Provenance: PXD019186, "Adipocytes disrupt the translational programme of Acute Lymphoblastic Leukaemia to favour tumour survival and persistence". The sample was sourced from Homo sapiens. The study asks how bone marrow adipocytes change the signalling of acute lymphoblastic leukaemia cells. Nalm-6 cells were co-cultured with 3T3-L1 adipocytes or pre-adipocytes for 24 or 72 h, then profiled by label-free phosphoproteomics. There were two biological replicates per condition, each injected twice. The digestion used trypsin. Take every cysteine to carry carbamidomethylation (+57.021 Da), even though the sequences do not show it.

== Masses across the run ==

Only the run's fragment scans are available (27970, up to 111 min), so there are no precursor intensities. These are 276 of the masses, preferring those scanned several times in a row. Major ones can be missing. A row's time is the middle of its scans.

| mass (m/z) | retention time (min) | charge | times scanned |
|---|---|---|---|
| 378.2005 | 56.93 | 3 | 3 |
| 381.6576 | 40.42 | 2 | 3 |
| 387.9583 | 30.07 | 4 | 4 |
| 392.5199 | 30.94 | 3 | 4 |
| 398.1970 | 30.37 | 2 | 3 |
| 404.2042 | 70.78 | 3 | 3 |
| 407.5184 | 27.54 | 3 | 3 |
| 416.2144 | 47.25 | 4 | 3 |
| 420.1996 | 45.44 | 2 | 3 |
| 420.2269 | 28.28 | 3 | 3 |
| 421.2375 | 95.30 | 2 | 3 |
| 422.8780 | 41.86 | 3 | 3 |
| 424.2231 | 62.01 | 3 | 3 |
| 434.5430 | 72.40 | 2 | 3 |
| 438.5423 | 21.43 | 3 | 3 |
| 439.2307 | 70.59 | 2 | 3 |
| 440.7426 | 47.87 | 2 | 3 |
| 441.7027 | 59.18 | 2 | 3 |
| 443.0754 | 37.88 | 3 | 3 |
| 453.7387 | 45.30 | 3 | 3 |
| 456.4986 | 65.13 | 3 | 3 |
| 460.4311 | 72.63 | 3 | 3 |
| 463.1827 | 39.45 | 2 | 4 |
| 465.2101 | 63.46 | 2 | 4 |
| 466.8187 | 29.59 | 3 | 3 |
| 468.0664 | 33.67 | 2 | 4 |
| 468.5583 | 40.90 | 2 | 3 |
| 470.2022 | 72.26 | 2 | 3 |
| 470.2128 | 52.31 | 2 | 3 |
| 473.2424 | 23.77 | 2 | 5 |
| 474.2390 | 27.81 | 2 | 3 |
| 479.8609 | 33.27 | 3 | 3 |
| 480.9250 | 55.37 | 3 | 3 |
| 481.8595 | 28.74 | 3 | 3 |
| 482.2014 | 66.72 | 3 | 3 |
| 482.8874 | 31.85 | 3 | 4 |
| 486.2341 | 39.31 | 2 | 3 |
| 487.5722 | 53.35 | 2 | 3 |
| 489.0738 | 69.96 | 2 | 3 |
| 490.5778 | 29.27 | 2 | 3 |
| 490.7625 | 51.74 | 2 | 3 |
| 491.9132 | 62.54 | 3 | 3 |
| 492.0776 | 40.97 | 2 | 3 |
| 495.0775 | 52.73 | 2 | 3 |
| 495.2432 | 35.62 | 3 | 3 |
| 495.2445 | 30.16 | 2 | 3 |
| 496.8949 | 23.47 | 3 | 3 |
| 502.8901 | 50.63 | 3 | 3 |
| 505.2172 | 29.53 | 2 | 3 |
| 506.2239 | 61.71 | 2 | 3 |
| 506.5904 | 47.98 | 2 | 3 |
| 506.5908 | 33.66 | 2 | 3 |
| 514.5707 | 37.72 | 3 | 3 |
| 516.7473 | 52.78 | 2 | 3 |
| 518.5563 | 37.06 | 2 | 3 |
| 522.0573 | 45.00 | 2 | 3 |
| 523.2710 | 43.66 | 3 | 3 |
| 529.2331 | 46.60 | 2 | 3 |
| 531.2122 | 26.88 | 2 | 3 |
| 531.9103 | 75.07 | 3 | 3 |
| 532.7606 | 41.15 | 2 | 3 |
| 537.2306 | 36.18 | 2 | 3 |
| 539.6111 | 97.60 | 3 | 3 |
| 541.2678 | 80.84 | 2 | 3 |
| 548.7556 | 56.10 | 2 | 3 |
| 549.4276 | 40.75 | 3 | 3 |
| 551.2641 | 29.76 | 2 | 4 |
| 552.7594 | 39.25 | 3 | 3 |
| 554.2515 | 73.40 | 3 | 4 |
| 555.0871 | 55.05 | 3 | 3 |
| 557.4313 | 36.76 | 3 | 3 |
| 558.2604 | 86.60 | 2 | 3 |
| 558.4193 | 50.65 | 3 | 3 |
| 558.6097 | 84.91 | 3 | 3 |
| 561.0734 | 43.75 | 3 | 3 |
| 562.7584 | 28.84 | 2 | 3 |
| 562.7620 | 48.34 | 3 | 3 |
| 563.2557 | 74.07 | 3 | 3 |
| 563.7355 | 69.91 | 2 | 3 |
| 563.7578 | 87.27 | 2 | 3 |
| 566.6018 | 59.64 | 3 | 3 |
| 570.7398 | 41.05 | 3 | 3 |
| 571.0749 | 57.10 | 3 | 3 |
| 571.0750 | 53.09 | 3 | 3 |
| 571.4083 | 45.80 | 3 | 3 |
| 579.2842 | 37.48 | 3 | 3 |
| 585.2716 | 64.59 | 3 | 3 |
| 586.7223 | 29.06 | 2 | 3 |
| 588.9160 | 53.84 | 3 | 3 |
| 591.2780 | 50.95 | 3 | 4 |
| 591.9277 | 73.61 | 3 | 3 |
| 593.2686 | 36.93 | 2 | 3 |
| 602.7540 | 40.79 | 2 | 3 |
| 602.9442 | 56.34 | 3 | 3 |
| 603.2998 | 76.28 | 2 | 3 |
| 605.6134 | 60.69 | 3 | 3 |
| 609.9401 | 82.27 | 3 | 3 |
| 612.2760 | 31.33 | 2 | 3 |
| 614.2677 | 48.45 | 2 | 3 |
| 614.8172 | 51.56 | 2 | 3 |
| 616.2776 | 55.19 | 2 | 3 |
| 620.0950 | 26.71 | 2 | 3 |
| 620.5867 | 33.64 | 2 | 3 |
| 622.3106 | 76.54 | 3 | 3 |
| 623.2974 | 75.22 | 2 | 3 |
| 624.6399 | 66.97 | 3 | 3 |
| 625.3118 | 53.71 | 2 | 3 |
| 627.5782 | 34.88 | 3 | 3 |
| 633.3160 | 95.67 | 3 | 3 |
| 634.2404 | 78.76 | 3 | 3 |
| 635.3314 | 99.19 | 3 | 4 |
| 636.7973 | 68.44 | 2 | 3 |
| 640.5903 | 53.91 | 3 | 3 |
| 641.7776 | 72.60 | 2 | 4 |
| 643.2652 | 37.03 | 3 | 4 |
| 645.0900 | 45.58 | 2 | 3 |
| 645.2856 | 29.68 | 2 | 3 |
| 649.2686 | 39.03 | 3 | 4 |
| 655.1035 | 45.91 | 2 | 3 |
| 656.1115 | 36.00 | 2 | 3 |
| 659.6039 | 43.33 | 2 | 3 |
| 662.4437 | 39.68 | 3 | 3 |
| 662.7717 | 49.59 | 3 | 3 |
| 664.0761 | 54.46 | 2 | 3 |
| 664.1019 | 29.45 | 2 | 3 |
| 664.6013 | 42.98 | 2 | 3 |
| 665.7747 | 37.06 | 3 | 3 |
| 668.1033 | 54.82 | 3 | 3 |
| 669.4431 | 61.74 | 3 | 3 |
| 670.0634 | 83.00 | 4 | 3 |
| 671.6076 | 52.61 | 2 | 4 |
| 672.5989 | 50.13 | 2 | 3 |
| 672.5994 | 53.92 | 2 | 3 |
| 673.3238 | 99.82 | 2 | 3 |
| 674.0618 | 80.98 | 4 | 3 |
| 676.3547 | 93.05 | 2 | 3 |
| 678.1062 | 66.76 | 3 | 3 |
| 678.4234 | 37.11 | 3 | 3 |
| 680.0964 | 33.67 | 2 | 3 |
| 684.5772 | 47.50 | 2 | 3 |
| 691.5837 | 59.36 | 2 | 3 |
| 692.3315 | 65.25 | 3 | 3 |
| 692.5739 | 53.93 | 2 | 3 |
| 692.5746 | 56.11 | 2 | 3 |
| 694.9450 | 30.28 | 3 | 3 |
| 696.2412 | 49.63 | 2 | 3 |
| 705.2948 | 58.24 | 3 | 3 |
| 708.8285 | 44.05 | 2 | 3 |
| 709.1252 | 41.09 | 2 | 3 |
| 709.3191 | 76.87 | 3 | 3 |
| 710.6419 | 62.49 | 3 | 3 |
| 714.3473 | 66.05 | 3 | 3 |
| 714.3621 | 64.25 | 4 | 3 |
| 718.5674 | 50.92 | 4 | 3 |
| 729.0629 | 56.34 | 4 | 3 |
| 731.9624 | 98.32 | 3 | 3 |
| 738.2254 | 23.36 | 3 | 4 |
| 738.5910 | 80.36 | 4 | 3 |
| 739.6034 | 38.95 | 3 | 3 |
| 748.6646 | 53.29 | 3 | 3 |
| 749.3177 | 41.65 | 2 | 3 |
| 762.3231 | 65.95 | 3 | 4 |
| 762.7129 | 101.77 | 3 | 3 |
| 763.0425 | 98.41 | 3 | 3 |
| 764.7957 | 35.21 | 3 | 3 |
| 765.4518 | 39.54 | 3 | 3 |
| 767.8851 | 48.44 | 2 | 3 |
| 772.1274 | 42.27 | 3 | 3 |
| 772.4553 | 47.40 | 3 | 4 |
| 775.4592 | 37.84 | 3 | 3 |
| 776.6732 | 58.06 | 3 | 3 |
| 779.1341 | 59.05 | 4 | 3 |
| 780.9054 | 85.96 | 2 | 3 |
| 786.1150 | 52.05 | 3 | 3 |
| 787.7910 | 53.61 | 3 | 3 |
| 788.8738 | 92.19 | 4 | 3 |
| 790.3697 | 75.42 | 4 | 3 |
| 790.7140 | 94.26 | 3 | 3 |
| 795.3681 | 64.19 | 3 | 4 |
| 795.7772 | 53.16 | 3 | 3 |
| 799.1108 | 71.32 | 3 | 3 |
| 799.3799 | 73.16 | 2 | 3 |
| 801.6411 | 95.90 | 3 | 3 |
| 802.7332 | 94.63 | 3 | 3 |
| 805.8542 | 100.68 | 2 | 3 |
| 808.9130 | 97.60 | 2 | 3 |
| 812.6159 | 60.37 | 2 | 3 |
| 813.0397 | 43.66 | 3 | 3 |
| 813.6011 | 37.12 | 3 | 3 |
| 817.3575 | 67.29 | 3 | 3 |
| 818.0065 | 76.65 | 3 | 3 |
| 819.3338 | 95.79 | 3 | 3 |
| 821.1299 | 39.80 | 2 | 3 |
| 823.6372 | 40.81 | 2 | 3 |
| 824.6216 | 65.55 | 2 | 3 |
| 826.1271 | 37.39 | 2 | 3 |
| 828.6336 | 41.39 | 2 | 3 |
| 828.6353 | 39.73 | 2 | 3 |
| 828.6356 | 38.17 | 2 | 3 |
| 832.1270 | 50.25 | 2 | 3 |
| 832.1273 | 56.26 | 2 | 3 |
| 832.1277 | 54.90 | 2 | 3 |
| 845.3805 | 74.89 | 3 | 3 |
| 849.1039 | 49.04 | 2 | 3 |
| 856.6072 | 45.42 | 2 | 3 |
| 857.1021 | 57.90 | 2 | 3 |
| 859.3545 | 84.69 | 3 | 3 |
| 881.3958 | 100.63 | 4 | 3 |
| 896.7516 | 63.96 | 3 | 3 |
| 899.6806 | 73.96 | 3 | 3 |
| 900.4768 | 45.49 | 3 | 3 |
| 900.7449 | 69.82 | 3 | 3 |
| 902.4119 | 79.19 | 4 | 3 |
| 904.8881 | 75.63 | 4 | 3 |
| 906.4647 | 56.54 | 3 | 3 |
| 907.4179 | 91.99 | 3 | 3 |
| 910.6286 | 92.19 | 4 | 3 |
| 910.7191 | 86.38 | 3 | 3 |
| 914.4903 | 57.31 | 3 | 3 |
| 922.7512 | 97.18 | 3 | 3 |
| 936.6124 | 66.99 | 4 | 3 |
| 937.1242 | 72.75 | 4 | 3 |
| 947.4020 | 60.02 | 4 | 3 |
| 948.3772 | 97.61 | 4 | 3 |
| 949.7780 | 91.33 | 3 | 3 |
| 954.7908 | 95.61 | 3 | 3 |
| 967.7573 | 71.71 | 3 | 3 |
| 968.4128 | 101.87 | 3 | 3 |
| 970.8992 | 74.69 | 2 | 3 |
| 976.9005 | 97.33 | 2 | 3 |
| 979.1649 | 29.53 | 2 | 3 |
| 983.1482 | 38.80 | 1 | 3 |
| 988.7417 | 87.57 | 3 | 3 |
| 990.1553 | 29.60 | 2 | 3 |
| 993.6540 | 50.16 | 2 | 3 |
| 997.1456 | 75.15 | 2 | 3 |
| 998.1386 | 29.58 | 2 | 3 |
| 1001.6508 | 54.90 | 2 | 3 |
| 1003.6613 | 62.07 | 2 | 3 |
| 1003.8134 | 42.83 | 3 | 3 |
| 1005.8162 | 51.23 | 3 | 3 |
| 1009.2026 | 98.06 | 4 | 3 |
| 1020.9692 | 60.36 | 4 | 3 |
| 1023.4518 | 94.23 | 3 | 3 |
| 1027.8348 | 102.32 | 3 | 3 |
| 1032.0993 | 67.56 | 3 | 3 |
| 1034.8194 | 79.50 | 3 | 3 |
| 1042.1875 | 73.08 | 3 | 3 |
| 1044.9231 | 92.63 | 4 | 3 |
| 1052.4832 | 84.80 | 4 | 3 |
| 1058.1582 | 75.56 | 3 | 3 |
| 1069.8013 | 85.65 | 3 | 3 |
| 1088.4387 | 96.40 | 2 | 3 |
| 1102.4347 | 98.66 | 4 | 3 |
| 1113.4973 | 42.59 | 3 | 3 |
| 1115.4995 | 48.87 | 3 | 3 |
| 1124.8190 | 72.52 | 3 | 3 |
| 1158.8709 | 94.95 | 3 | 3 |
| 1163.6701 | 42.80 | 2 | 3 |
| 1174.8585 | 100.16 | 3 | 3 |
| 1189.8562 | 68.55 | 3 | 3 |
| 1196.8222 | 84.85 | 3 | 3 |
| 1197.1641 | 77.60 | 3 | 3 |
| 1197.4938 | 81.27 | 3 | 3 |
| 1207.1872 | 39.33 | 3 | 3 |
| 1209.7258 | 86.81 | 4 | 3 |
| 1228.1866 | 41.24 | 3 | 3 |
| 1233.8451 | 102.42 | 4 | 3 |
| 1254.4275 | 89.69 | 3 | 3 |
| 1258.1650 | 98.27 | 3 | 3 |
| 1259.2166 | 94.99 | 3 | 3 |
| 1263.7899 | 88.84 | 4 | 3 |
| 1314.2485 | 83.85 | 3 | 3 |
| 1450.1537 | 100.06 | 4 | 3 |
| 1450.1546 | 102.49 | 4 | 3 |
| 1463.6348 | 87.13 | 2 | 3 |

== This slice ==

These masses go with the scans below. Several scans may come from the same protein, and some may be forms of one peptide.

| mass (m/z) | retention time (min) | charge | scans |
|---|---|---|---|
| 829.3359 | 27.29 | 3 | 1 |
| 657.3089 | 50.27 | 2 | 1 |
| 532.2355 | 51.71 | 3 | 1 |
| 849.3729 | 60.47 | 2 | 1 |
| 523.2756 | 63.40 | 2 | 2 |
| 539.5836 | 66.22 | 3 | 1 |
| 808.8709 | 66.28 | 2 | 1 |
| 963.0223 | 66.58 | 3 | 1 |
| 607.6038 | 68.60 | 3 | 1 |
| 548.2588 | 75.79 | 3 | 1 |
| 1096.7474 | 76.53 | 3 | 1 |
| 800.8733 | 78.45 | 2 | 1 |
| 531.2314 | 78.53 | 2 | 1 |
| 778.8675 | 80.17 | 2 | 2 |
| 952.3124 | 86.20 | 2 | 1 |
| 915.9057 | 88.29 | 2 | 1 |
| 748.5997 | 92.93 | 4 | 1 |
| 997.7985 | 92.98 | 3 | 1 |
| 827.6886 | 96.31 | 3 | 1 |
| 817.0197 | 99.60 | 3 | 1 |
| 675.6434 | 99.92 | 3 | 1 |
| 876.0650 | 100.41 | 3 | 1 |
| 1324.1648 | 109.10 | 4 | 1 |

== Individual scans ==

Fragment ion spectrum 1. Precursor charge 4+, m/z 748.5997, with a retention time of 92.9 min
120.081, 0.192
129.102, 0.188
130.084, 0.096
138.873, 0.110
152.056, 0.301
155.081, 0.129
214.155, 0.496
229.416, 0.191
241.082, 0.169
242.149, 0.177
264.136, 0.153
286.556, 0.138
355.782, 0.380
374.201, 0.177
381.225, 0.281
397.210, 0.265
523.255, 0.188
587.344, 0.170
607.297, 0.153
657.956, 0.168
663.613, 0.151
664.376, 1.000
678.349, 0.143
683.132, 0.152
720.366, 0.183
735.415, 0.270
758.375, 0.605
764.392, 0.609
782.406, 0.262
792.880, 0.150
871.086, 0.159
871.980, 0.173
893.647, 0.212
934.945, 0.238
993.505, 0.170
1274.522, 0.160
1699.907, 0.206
Best candidate: QLPALDGSLMGPES(ph)PPAQEEEAPVSPHK
Reliability: 85%
Also possible: -
Fragment ions: {"129.102": "y1-H2O+", "130.084": "y1-NH3+", "155.081": "GP internal", "214.155": "a2+", "242.149": "b2+", "381.225": "y3+", "397.210": "PALD internal", "523.255": "PPAQE internal", "664.376": "y6+", "678.349": "b7-NH3+", "735.415": "y7+", "758.375": "y14++", "764.392": "b8-H2O+", "782.406": "b8+", "792.880": "y15-H3PO4++", "993.505": "y9+"}

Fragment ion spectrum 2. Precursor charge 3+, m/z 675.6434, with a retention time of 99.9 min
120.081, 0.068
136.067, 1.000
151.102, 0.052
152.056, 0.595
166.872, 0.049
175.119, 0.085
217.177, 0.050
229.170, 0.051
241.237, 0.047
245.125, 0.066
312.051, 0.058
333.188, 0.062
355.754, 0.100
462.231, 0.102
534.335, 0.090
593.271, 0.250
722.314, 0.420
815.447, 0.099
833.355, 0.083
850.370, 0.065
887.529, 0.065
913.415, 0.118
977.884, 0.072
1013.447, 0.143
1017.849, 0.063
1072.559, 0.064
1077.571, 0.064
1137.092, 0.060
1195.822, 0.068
Best candidate: GILHLS(ph)PDVYQEMEASR
Reliability: 99%
Also possible: -
Fragment ions: {"175.119": "y1+", "245.125": "y2-NH3+", "333.188": "y3+", "462.231": "y4+", "534.335": "b5+", "593.271": "y5+", "722.314": "y6+", "815.447": "b8-H3PO4+", "833.355": "y7-NH3+", "850.370": "y7+", "913.415": "b8+", "1013.447": "y8+", "1077.571": "b10-H3PO4+"}

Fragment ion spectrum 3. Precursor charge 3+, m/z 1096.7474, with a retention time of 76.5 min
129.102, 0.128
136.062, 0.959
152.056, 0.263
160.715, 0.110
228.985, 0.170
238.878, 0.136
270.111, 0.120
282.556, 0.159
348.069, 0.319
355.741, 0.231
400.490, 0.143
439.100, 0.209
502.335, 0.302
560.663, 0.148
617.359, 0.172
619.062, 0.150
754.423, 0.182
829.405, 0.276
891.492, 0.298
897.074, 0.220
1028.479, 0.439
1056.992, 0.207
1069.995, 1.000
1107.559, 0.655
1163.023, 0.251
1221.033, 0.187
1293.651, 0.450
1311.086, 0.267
Best candidate: GT(ph)EPS(ph)TDGETS(ph)EAESNYSVSEHHDTILR
Reliability: 30%
Also possible: GTEPS(ph)T(ph)DGETS(ph)EAESNYSVSEHHDTILR - 15%; GT(ph)EPST(ph)DGETS(ph)EAESNYSVSEHHDTILR - 10%; GTEPS(ph)TDGET(ph)S(ph)EAESNYSVSEHHDTILR - 5%
Positional isomers that this scan does not fully resolve.
Fragment ions, assuming the first: {"270.111": "b3-H3PO4+", "502.335": "y4+", "617.359": "y5+", "754.423": "y6+", "829.405": "y14++", "891.492": "y7+", "1028.479": "y18-H3PO4++", "1107.559": "y9+", "1221.033": "y21++", "1293.651": "y11+"}

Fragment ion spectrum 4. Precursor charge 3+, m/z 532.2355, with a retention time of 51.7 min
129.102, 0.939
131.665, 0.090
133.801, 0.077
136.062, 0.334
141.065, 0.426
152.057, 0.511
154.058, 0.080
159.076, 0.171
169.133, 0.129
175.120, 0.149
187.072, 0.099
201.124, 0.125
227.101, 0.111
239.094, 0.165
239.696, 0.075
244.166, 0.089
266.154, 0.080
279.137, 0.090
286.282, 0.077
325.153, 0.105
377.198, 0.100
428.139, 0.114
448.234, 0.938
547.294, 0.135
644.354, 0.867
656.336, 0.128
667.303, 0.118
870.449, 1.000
Best candidate: ADS(ph)DGAKPEPVAMAR
Reliability: 99%
Also possible: -
Fragment ions: {"159.076": "a2+", "175.120": "y1+", "187.072": "b2+", "227.101": "PE internal", "377.198": "y3+", "428.139": "b5-H3PO4+", "448.234": "y4+", "644.354": "y6+", "870.449": "y8+"}

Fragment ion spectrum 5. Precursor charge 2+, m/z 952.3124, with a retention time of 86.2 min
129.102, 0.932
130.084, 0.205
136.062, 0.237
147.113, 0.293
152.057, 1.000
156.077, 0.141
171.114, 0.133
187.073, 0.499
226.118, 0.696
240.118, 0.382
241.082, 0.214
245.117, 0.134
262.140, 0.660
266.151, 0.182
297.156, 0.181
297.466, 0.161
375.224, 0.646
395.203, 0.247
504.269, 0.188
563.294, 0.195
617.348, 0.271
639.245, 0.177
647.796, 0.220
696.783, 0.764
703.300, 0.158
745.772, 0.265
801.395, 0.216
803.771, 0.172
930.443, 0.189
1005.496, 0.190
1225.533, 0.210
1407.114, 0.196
Best candidate: ADEPS(ph)S(ph)EES(ph)DLEIDK
Reliability: 95%
Also possible: -
Fragment ions: {"129.102": "y1-H2O+", "130.084": "y1-NH3+", "147.113": "y1+", "187.073": "b2+", "245.117": "y2-NH3+", "262.140": "y2+", "375.224": "y3+", "504.269": "y4+", "617.348": "y5+", "745.772": "y12-H3PO4++", "801.395": "y7-H3PO4+", "930.443": "y8-H3PO4+"}

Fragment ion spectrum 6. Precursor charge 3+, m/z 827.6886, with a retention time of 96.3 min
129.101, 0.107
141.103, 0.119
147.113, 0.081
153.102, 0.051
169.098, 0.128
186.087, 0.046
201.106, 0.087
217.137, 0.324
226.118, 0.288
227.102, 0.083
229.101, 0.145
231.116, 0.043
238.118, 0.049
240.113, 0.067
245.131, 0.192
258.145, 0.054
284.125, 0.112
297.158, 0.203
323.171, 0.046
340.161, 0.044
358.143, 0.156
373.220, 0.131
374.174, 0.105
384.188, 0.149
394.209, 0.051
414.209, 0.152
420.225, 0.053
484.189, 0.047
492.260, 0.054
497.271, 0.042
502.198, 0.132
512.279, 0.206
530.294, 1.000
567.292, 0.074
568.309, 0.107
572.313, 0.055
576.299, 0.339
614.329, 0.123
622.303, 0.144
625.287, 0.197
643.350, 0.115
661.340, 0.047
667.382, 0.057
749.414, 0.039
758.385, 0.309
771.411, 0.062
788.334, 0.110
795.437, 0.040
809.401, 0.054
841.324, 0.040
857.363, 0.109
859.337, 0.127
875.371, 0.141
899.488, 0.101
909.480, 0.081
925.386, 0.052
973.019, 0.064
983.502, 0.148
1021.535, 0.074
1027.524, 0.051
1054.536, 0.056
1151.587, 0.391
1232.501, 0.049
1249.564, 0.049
Best candidate: MLEPEGMSPMEPAGVS(ph)PMPGTQK
Reliability: 99%
Also possible: -
Fragment ions: {"129.101": "y1-H2O+", "141.103": "PA-CO internal", "147.113": "y1+", "169.098": "PA internal", "201.106": "PM-CO internal", "217.137": "a2+", "226.118": "PAG internal", "227.102": "EP internal", "229.101": "PM internal", "245.131": "b2+", "258.145": "y2-NH3+", "284.125": "PEG internal", "358.143": "PME internal", "374.174": "b3+", "384.188": "PGTQ internal", "414.209": "y8-H3PO4++", "502.198": "PEGMS internal", "512.279": "y5-H2O+", "530.294": "y5+", "576.299": "y12-H3PO4++", "625.287": "y12++", "661.340": "y6+", "758.385": "y7+", "788.334": "b7+", "857.363": "b8-H2O+", "875.371": "b8+", "925.386": "y8+", "983.502": "y10-H3PO4+", "1054.536": "y11-H3PO4+", "1151.587": "y12-H3PO4+", "1232.501": "b11+", "1249.564": "y12+"}

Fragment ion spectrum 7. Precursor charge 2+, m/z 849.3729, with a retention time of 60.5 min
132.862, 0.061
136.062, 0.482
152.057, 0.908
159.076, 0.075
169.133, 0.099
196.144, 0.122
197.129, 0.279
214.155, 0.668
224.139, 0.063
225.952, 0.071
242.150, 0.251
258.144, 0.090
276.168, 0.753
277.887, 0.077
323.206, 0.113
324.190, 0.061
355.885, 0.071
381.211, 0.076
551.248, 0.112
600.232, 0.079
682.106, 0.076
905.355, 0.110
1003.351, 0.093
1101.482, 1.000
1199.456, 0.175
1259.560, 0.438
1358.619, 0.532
Best candidate: QIVGTPVNSEDS(ph)DTR
Reliability: 65%
Also possible: QIVGTPVNS(ph)EDSDTR - 25%
Positional isomers that this scan does not fully resolve.
Fragment ions, assuming the first: {"159.076": "GT internal", "169.133": "PV-CO internal", "197.129": "PV internal", "214.155": "a2+", "224.139": "b2-H2O+", "242.150": "b2+", "258.144": "VGT internal", "276.168": "y2+", "323.206": "b3-H2O+", "324.190": "b3-NH3+", "381.211": "b4-NH3+", "551.248": "y10-H3PO4++", "600.232": "y10++", "905.355": "y8-H3PO4+", "1003.351": "y8+", "1101.482": "y10-H3PO4+", "1199.456": "y10+", "1259.560": "y12-H3PO4+", "1358.619": "y13-H3PO4+"}

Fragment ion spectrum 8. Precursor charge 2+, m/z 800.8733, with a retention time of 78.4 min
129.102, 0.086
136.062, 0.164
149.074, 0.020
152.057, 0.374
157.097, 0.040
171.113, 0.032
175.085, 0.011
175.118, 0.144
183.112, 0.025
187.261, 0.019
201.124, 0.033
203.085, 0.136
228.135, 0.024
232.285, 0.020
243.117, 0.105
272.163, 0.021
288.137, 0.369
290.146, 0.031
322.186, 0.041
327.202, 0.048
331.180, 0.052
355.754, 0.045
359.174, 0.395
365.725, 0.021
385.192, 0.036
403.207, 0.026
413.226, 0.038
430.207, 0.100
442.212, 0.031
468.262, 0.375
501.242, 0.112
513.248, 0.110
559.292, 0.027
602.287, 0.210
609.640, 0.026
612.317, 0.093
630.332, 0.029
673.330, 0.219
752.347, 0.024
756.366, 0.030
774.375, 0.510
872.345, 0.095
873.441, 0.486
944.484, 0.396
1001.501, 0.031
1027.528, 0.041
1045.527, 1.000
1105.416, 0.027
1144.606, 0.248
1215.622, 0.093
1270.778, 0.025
Best candidate: GVMAVTAVTATAAS(ph)DR
Reliability: 80%
Also possible: GVMAVTAVTAT(ph)AASDR - 15%
Positional isomers that this scan does not fully resolve.
Fragment ions, assuming the first: {"129.102": "a2+", "157.097": "b2+", "171.113": "AV internal", "175.118": "y1+", "183.112": "VT-H2O internal", "201.124": "VT internal", "203.085": "MA internal", "288.137": "b3+", "290.146": "y2+", "331.180": "a4+", "359.174": "b4+", "430.207": "y4-H3PO4+", "501.242": "y5-H3PO4+", "559.292": "b6+", "602.287": "y6-H3PO4+", "612.317": "b7-H2O+", "630.332": "b7+", "673.330": "y7-H3PO4+", "774.375": "y8-H3PO4+", "872.345": "y8+", "873.441": "y9-H3PO4+", "944.484": "y10-H3PO4+", "1045.527": "y11-H3PO4+", "1144.606": "b13+", "1215.622": "y13-H3PO4+"}

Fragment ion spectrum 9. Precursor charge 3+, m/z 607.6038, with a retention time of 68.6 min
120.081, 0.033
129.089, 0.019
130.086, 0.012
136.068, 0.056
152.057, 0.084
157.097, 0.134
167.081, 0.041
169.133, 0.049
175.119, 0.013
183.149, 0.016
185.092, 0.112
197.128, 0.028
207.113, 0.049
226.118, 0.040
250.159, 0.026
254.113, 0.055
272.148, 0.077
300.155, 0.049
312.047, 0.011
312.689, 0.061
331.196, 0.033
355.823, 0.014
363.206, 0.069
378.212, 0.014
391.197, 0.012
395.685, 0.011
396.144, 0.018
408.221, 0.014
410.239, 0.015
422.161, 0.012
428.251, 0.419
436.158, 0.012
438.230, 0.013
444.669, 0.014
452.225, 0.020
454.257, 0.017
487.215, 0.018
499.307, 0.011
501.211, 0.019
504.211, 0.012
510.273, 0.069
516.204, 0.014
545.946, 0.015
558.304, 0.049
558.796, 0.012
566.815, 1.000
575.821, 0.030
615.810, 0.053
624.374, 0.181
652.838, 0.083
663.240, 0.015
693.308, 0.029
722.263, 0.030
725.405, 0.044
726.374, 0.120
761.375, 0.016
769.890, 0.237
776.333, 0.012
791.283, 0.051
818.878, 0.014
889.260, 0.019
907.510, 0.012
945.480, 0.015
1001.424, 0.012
Best candidate: DS(ph)SFSPGKEEKISDSK
Reliability: 25%
Also possible: -
Fragment ions: {"120.081": "Imm-F", "130.086": "y1-NH3+", "652.838": "y12++", "693.308": "b12++", "726.374": "y13++", "761.375": "y14-NH3++", "769.890": "y14++"}

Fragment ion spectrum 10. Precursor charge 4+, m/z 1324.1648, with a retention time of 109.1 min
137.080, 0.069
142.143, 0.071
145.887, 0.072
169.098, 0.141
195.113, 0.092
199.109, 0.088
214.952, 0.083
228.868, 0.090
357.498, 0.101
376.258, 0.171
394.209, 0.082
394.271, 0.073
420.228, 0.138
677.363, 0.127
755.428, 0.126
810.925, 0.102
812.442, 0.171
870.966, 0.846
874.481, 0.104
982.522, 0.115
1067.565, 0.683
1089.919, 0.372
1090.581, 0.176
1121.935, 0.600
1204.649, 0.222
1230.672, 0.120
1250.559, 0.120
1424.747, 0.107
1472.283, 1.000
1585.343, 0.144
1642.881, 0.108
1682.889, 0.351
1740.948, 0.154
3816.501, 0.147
Best candidate: unidentified

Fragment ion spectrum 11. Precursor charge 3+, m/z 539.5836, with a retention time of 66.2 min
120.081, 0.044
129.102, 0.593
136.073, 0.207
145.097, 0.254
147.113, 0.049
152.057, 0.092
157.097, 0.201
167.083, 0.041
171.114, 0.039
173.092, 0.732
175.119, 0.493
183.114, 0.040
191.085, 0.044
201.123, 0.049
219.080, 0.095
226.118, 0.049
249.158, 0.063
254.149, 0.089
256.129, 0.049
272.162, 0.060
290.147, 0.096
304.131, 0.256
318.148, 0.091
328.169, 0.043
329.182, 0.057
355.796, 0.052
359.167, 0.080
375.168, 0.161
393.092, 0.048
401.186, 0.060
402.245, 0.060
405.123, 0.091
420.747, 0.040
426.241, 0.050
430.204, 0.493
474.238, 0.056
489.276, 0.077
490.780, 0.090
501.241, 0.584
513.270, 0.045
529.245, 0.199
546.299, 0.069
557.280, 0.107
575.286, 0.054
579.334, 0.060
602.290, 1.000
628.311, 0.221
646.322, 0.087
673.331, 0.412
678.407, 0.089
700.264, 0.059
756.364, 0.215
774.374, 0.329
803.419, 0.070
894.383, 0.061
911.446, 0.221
Best candidate: GVM(ox)AVTAVTATAAS(ph)DR
Reliability: 99%
Also possible: -
Fragment ions: {"129.102": "a2+", "145.097": "TA-CO internal", "157.097": "b2+", "171.114": "AV internal", "173.092": "TA internal", "175.119": "y1+", "183.114": "VT-H2O internal", "191.085": "M(ox)A-CO internal", "201.123": "VT internal", "219.080": "M(ox)A internal", "254.149": "AVT-H2O internal", "272.162": "AVT internal", "290.147": "y2+", "304.131": "b3+", "318.148": "VM(ox)A internal", "359.167": "y3-H3PO4+", "375.168": "b4+", "430.204": "y4-H3PO4+", "474.238": "b5+", "501.241": "y5-H3PO4+", "557.280": "b6-H2O+", "575.286": "b6+", "602.290": "y6-H3PO4+", "628.311": "b7-H2O+", "646.322": "b7+", "673.331": "y7-H3PO4+", "700.264": "y6+", "774.374": "y8-H3PO4+"}

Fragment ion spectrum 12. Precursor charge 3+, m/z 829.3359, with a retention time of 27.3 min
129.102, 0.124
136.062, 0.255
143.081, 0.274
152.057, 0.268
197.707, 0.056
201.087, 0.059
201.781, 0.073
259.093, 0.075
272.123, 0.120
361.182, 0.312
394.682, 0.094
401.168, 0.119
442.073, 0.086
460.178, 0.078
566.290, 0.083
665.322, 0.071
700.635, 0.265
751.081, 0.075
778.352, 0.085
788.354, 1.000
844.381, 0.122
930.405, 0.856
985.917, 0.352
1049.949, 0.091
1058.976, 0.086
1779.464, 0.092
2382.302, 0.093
Best candidate: AAEEQGDDQDS(ph)EKSKPAGSDGER
Reliability: 75%
Also possible: AAEEQGDDQDSEKS(ph)KPAGSDGER - 10%
Positional isomers that this scan does not fully resolve.
Fragment ions, assuming the first: {"143.081": "b2+", "201.087": "AE internal", "259.093": "EE internal", "272.123": "b3+", "361.182": "y3+", "394.682": "y8++", "401.168": "b4+", "566.290": "y11++", "665.322": "y13-H3PO4++", "788.354": "y8+", "844.381": "y16-H3PO4++", "930.405": "y18-H3PO4++"}

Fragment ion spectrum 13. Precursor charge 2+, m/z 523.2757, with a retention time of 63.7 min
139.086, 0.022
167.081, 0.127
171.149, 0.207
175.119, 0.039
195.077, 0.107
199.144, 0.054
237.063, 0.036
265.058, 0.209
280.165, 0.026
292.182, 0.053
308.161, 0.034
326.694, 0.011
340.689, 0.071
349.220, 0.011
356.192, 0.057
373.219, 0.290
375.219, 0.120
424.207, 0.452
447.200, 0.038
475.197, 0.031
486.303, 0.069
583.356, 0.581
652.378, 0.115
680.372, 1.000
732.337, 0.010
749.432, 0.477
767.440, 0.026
Best candidate: VVPS(ph)PLPTR
Reliability: 99%
Also possible: -
Fragment ions: {"171.149": "a2+", "175.119": "y1+", "199.144": "b2+", "237.063": "PS(ph)-CO internal", "265.058": "PS(ph) internal", "292.182": "y5++", "326.694": "y6-H3PO4++", "356.192": "y3-NH3+", "373.219": "y3+", "375.219": "y7-H3PO4++", "424.207": "y7++", "475.197": "PS(ph)PL internal", "486.303": "y4+", "583.356": "y5+", "652.378": "y6-H3PO4+", "732.337": "y6-H2O+", "749.432": "y7-H3PO4+"}

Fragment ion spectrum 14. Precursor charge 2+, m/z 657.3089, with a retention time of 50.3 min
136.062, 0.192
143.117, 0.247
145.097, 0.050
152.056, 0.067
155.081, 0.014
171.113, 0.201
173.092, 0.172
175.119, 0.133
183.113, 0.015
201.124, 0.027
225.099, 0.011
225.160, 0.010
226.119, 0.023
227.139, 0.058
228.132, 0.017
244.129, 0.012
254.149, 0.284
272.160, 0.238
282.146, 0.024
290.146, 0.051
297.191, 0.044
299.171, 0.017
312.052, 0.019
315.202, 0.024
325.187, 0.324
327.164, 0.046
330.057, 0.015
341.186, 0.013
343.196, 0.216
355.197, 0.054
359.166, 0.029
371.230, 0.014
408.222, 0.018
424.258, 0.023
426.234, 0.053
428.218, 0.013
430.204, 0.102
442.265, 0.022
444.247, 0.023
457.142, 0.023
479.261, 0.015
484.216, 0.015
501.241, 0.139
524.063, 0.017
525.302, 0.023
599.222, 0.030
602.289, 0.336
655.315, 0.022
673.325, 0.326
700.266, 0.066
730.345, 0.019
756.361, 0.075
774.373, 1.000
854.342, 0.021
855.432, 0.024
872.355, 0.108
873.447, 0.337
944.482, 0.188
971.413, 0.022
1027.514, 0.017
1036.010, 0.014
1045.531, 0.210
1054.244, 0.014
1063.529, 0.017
Relative to scan 11, this peptide measures about 303.13 Da lighter. Recurring here: scan 11's y1+, y2+ and y6+. Moved by the same mass: that scan's b5+ to 171.113 (b2+ here), b6+ to 272.160 (b3+ here), b7+ to 343.196 (b4+ here).
Best candidate: AVTAVTATAAS(ph)DR
Reliability: 99%
Also possible: -
Fragment ions: {"143.117": "a2+", "145.097": "TA-CO internal", "155.081": "TA-H2O internal", "171.113": "b2+", "173.092": "TA internal", "175.119": "y1+", "183.113": "VT-H2O internal", "201.124": "VT internal", "226.119": "ATA-H2O internal", "244.129": "ATA internal", "254.149": "b3-H2O+", "272.160": "b3+", "290.146": "y2+", "315.202": "a4+", "325.187": "b4-H2O+", "343.196": "b4+", "359.166": "y3-H3PO4+", "371.230": "VTAV internal", "424.258": "b5-H2O+", "430.204": "y4-H3PO4+", "442.265": "b5+", "457.142": "y3+", "501.241": "y5-H3PO4+", "525.302": "b6-H2O+", "599.222": "y5+", "602.289": "y6-H3PO4+", "673.325": "y7-H3PO4+", "700.266": "y6+", "774.373": "y8-H3PO4+", "854.342": "y8-H2O+", "872.355": "y8+", "873.447": "y9-H3PO4+", "944.482": "y10-H3PO4+", "971.413": "y9+", "1045.531": "y11-H3PO4+"}

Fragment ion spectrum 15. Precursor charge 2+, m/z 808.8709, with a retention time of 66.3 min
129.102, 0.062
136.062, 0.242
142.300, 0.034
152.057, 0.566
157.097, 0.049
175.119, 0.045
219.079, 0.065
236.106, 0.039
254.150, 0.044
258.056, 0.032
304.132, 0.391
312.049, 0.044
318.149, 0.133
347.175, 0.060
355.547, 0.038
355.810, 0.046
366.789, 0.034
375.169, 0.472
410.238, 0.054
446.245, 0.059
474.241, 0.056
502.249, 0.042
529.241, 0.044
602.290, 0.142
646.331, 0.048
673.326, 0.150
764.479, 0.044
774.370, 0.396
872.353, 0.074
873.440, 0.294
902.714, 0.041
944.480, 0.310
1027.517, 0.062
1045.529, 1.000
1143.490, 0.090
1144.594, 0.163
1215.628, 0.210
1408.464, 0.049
The same neutral mass as scan 11, at another charge and at about the same time. The peaks in common include that scan's b2+, b3+, b4+, b5+, b7+ and y1+.
Best candidate: GVM(ox)AVTAVTATAAS(ph)DR
Reliability: 75%
Also possible: GVM(ox)AVTAVTAT(ph)AASDR - 20%
Positional isomers that this scan does not fully resolve.
Fragment ions, assuming the first: {"129.102": "a2+", "157.097": "b2+", "175.119": "y1+", "219.079": "M(ox)A internal", "304.132": "b3+", "318.149": "VM(ox)A internal", "347.175": "a4+", "375.169": "b4+", "410.238": "b5-CH4SO+", "446.245": "a5+", "474.241": "b5+", "602.290": "y6-H3PO4+", "646.331": "b7+", "673.326": "y7-H3PO4+", "774.370": "y8-H3PO4+", "872.353": "y8+", "873.440": "y9-H3PO4+", "944.480": "y10-H3PO4+", "1045.529": "y11-H3PO4+", "1143.490": "y11+", "1144.594": "y12-H3PO4+", "1215.628": "y13-H3PO4+"}

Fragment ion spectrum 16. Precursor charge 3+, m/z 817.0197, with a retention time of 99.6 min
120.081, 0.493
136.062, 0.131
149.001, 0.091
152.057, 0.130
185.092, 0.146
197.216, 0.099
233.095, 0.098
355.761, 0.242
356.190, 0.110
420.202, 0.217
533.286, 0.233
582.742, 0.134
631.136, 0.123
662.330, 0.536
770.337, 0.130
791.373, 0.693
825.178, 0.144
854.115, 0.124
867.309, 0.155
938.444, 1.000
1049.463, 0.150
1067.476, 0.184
Best candidate: EMDTART(ph)PLSEAEFEEIMNR
Reliability: 50%
Also possible: EMDT(ph)ARTPLSEAEFEEIMNR - 20%; EMDTARTPLS(ph)EAEFEEIMNR - 15%
Positional isomers that this scan does not fully resolve.
Fragment ions, assuming the first: {"120.081": "Imm-F", "233.095": "a2+", "420.202": "y3+", "533.286": "y4+", "582.742": "b10-H2O++", "662.330": "y5+", "791.373": "y6+", "867.309": "b7-H2O+", "938.444": "y7+", "1049.463": "y8-H2O+", "1067.476": "y8+"}

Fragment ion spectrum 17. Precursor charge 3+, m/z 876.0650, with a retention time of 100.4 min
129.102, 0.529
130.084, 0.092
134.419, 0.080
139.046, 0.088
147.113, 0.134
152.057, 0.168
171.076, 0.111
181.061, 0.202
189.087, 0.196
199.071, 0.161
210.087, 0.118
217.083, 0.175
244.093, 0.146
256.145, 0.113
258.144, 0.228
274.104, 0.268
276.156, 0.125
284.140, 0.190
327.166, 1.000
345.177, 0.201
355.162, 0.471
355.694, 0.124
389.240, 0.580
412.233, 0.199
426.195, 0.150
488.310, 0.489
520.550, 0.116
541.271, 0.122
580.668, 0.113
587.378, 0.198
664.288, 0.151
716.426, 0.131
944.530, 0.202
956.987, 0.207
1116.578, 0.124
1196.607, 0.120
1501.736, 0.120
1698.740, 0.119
Best candidate: ESGVAGDPWKEET(ph)DTDLEVVLEK
Reliability: 75%
Also possible: ESGVAGDPWKEETDT(ph)DLEVVLEK - 25%
Positional isomers that this scan does not fully resolve.
Fragment ions, assuming the first: {"129.102": "y1-H2O+", "147.113": "y1+", "189.087": "a2+", "199.071": "b2-H2O+", "217.083": "b2+", "244.093": "AGD internal", "256.145": "PW-CO internal", "258.144": "y2-H2O+", "274.104": "b3+", "276.156": "y2+", "284.140": "PW internal", "355.162": "b4-H2O+", "389.240": "y3+", "412.233": "PWK internal", "426.195": "b5-H2O+", "488.310": "y4+", "587.378": "y5+", "716.426": "y6+", "944.530": "y8+", "956.987": "y16-H3PO4++", "1501.736": "y13-H3PO4+"}

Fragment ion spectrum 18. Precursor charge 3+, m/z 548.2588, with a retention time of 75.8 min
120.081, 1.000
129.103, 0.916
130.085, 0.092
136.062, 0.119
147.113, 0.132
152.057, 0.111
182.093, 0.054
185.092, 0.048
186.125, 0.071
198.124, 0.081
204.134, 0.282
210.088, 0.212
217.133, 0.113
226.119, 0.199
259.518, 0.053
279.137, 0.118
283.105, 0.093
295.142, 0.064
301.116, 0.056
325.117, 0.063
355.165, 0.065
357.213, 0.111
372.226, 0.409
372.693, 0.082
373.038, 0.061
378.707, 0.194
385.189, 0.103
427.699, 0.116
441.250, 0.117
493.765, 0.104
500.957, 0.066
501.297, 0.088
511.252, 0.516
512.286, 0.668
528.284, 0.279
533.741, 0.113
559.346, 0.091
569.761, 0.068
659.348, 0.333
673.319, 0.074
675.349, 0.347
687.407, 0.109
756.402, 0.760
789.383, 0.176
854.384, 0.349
Best candidate: KVEGNFNPFAS(ph)PQK
Reliability: 99%
Also possible: -
Fragment ions: {"120.081": "Imm-F", "129.103": "y1-H2O+", "130.085": "y1-NH3+", "147.113": "y1+", "198.124": "PQ-CO internal", "226.119": "PQ internal", "283.105": "EGN-H2O internal", "301.116": "EGN internal", "357.213": "b3+", "372.226": "y3+", "378.707": "y7-H3PO4++", "427.699": "y7++", "441.250": "y4-H3PO4+", "511.252": "b5-NH3+", "512.286": "y5-H3PO4+", "528.284": "b5+", "659.348": "y6-H3PO4+", "675.349": "b6+", "756.402": "y7-H3PO4+", "789.383": "b7+", "854.384": "y7+"}

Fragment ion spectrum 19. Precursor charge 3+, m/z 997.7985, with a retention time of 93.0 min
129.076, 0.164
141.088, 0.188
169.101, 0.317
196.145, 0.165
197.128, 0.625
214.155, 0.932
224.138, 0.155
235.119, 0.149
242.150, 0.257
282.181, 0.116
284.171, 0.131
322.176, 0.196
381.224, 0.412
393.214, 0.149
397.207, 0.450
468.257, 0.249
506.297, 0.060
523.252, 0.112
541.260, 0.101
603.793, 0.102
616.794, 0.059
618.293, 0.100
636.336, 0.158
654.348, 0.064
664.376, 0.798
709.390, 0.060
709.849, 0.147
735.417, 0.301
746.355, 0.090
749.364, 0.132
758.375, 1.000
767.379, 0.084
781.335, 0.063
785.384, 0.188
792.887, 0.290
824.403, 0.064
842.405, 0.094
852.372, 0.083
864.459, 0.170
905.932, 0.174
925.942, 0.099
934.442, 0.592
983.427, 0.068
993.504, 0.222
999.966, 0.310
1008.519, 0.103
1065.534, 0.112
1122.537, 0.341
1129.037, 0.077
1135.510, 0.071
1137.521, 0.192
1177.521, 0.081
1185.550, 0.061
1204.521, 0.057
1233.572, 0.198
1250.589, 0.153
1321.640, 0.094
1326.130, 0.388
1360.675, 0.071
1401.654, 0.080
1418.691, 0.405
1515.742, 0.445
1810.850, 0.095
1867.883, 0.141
Same neutral mass as scan 1, at another charge and at about the same time. The peaks in common include that scan's b2+, y3+, y6+, y7+, y9+ and y14++.
Best candidate: QLPALDGSLMGPES(ph)PPAQEEEAPVSPHK
Reliability: 99%
Also possible: -
Fragment ions: {"197.128": "PV internal", "214.155": "a2+", "224.138": "b2-H2O+", "235.119": "PH internal", "242.150": "b2+", "282.181": "LPA internal", "284.171": "y2+", "322.176": "b3-NH3+", "381.224": "y3+", "393.214": "b4-NH3+", "397.207": "PALD internal", "468.257": "y4+", "506.297": "b5-NH3+", "523.252": "PPAQE internal", "541.260": "PALDGS internal", "616.794": "y11-H2O++", "664.376": "y6+", "709.849": "y13++", "735.417": "y7+", "749.364": "y14-H2O++", "758.375": "y14++", "792.887": "y15-H3PO4++", "864.459": "y8+", "905.932": "y17-H3PO4++", "934.442": "y18-H3PO4++", "983.427": "y18++", "993.504": "y9+", "999.966": "y19-H3PO4++", "1008.519": "b10-H2O+", "1065.534": "b11-H2O+", "1122.537": "y10+", "1177.521": "y22++", "1233.572": "y11-NH3+", "1250.589": "y11+", "1321.640": "y12+", "1401.654": "y13-NH3+", "1418.691": "y13+", "1515.742": "y14+", "1810.850": "y17-H3PO4+", "1867.883": "y18-H3PO4+"}

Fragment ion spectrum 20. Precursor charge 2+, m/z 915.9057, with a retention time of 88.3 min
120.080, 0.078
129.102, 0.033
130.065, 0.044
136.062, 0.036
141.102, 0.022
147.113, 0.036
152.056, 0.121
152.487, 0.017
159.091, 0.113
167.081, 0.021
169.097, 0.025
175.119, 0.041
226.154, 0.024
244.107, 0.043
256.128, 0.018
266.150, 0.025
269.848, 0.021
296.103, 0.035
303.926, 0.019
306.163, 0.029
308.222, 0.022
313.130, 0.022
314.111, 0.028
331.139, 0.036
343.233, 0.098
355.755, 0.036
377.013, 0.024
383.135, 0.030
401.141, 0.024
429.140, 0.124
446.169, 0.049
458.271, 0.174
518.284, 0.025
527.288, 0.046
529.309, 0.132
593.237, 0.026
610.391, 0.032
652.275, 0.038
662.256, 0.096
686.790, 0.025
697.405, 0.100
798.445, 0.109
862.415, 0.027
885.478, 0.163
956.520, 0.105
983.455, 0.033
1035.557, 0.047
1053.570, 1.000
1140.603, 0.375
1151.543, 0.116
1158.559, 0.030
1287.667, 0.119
Best candidate: unidentified

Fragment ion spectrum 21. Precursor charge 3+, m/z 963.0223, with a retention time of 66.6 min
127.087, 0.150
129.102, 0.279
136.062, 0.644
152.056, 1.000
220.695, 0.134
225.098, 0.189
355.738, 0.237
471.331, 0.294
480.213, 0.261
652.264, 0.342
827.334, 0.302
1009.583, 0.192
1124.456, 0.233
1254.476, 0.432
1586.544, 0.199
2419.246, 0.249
Best candidate: SHEMENVDS(ph)GEGPANEDEDIGDDSMK
Reliability: 60%
Also possible: -
Fragment ions: {"129.102": "y1-H2O+", "225.098": "b2+", "480.213": "y4+", "652.264": "y6+", "827.334": "b7+", "1124.456": "y10+", "1254.476": "b12-H3PO4+"}

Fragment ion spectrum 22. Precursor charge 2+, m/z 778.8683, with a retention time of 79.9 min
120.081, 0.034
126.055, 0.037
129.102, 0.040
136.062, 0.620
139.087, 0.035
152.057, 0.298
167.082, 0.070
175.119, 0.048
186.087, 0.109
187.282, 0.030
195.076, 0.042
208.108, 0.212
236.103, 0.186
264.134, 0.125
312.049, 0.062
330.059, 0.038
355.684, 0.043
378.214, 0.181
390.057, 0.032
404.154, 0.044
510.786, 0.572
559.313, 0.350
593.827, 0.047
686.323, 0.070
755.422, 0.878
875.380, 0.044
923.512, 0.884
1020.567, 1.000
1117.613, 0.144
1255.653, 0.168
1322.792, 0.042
Best candidate: GQSS(ph)PPPAPPICLR
Reliability: 95%
Also possible: GQS(ph)SPPPAPPICLR - 5%
Positional isomers that this scan does not fully resolve.
Fragment ions, assuming the first: {"175.119": "y1+", "186.087": "b2+", "510.786": "y9++", "559.313": "y10++", "593.827": "y11-H3PO4++", "686.323": "y12++", "755.422": "y6+", "923.512": "y8+", "1020.567": "y9+", "1117.613": "y10+"}

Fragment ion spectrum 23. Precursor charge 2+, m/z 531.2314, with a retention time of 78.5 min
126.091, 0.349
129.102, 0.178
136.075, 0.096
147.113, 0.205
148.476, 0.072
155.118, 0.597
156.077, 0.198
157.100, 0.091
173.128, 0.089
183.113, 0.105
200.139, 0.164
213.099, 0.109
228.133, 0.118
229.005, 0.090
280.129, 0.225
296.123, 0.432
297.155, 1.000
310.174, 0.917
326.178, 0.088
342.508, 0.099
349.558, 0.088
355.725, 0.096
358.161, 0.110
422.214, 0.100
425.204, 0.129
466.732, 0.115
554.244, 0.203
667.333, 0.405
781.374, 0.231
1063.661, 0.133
Best candidate: S(ph)LNLEDYK
Reliability: 99%
Also possible: -
Fragment ions: {"129.102": "y1-H2O+", "136.075": "Imm-Y", "147.113": "y1+", "183.113": "b2-H3PO4+", "200.139": "LN-CO internal", "228.133": "LN internal", "297.155": "b3-H3PO4+", "310.174": "y2+", "358.161": "LED internal", "425.204": "y3+", "554.244": "y4+", "667.333": "y5+", "781.374": "y6+"}

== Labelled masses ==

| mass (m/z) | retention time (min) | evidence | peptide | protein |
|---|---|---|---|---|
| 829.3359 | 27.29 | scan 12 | AAEEQGDDQDS(ph)EKSKPAGSDGER (site uncertain) | HNRNPUL2 |
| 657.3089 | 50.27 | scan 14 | AVTAVTATAAS(ph)DR | HDGFL2 |
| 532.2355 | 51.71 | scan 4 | ADS(ph)DGAKPEPVAMAR | HDGFL2 |
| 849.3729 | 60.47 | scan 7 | QIVGTPVNSEDS(ph)DTR (site uncertain) | DNTTIP2 |
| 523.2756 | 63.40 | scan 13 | VVPS(ph)PLPTR | CARHSP1 |
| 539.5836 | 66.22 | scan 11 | GVM(ox)AVTAVTATAAS(ph)DR | HDGFL2 |
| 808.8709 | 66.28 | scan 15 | GVM(ox)AVTAVTATAAS(ph)DR (site uncertain) | HDGFL2 |
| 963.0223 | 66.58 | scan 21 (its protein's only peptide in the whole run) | SHEMENVDS(ph)GEGPANEDEDIGDDSMK (uncertain) | IKZF3, if the peptide is right (rests on one peptide) |
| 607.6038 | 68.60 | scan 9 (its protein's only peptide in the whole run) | DS(ph)SFSPGKEEKISDSK (only a guess) | GPR156, if the peptide is right (rests on one peptide) |
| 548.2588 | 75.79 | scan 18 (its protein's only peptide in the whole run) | KVEGNFNPFAS(ph)PQK | ILRUN (rests on one peptide) |
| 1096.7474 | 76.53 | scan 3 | GT(ph)EPS(ph)TDGETS(ph)EAESNYSVSEHHDTILR (only a guess) | DNTTIP2, if the peptide is right |
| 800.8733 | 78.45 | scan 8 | GVMAVTAVTATAAS(ph)DR (site uncertain) | HDGFL2 |
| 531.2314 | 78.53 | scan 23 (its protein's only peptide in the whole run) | S(ph)LNLEDYK | RTF1 (rests on one peptide) |
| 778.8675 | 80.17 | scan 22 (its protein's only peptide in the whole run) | GQSS(ph)PPPAPPICLR (site uncertain) | WDR62 (rests on one peptide) |
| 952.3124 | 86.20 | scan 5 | ADEPS(ph)S(ph)EES(ph)DLEIDK | ST13 (or a close relative) |
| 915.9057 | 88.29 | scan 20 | unknown | - |
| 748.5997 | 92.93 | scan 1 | QLPALDGSLMGPES(ph)PPAQEEEAPVSPHK | KRI1 |
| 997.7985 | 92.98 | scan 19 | QLPALDGSLMGPES(ph)PPAQEEEAPVSPHK | KRI1 |
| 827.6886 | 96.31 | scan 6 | MLEPEGMSPMEPAGVS(ph)PMPGTQK | NCAPH2 |
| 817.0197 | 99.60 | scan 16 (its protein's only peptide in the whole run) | EMDTART(ph)PLSEAEFEEIMNR (site uncertain) | CPSF6 (rests on one peptide) |
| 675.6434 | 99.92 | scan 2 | GILHLS(ph)PDVYQEMEASR | STAU2 |
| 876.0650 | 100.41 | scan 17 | ESGVAGDPWKEET(ph)DTDLEVVLEK (site uncertain) | KNOP1 |
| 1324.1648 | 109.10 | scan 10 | unknown | - |

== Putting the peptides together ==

- Scans 4, 8, 11, 14 and 15: 3 peptides of Hepatoma-derived growth factor-related protein 2 (HDGFL2, Q7Z4V5). These scans cover residues 124-139 and 238-252 of its 671 residues.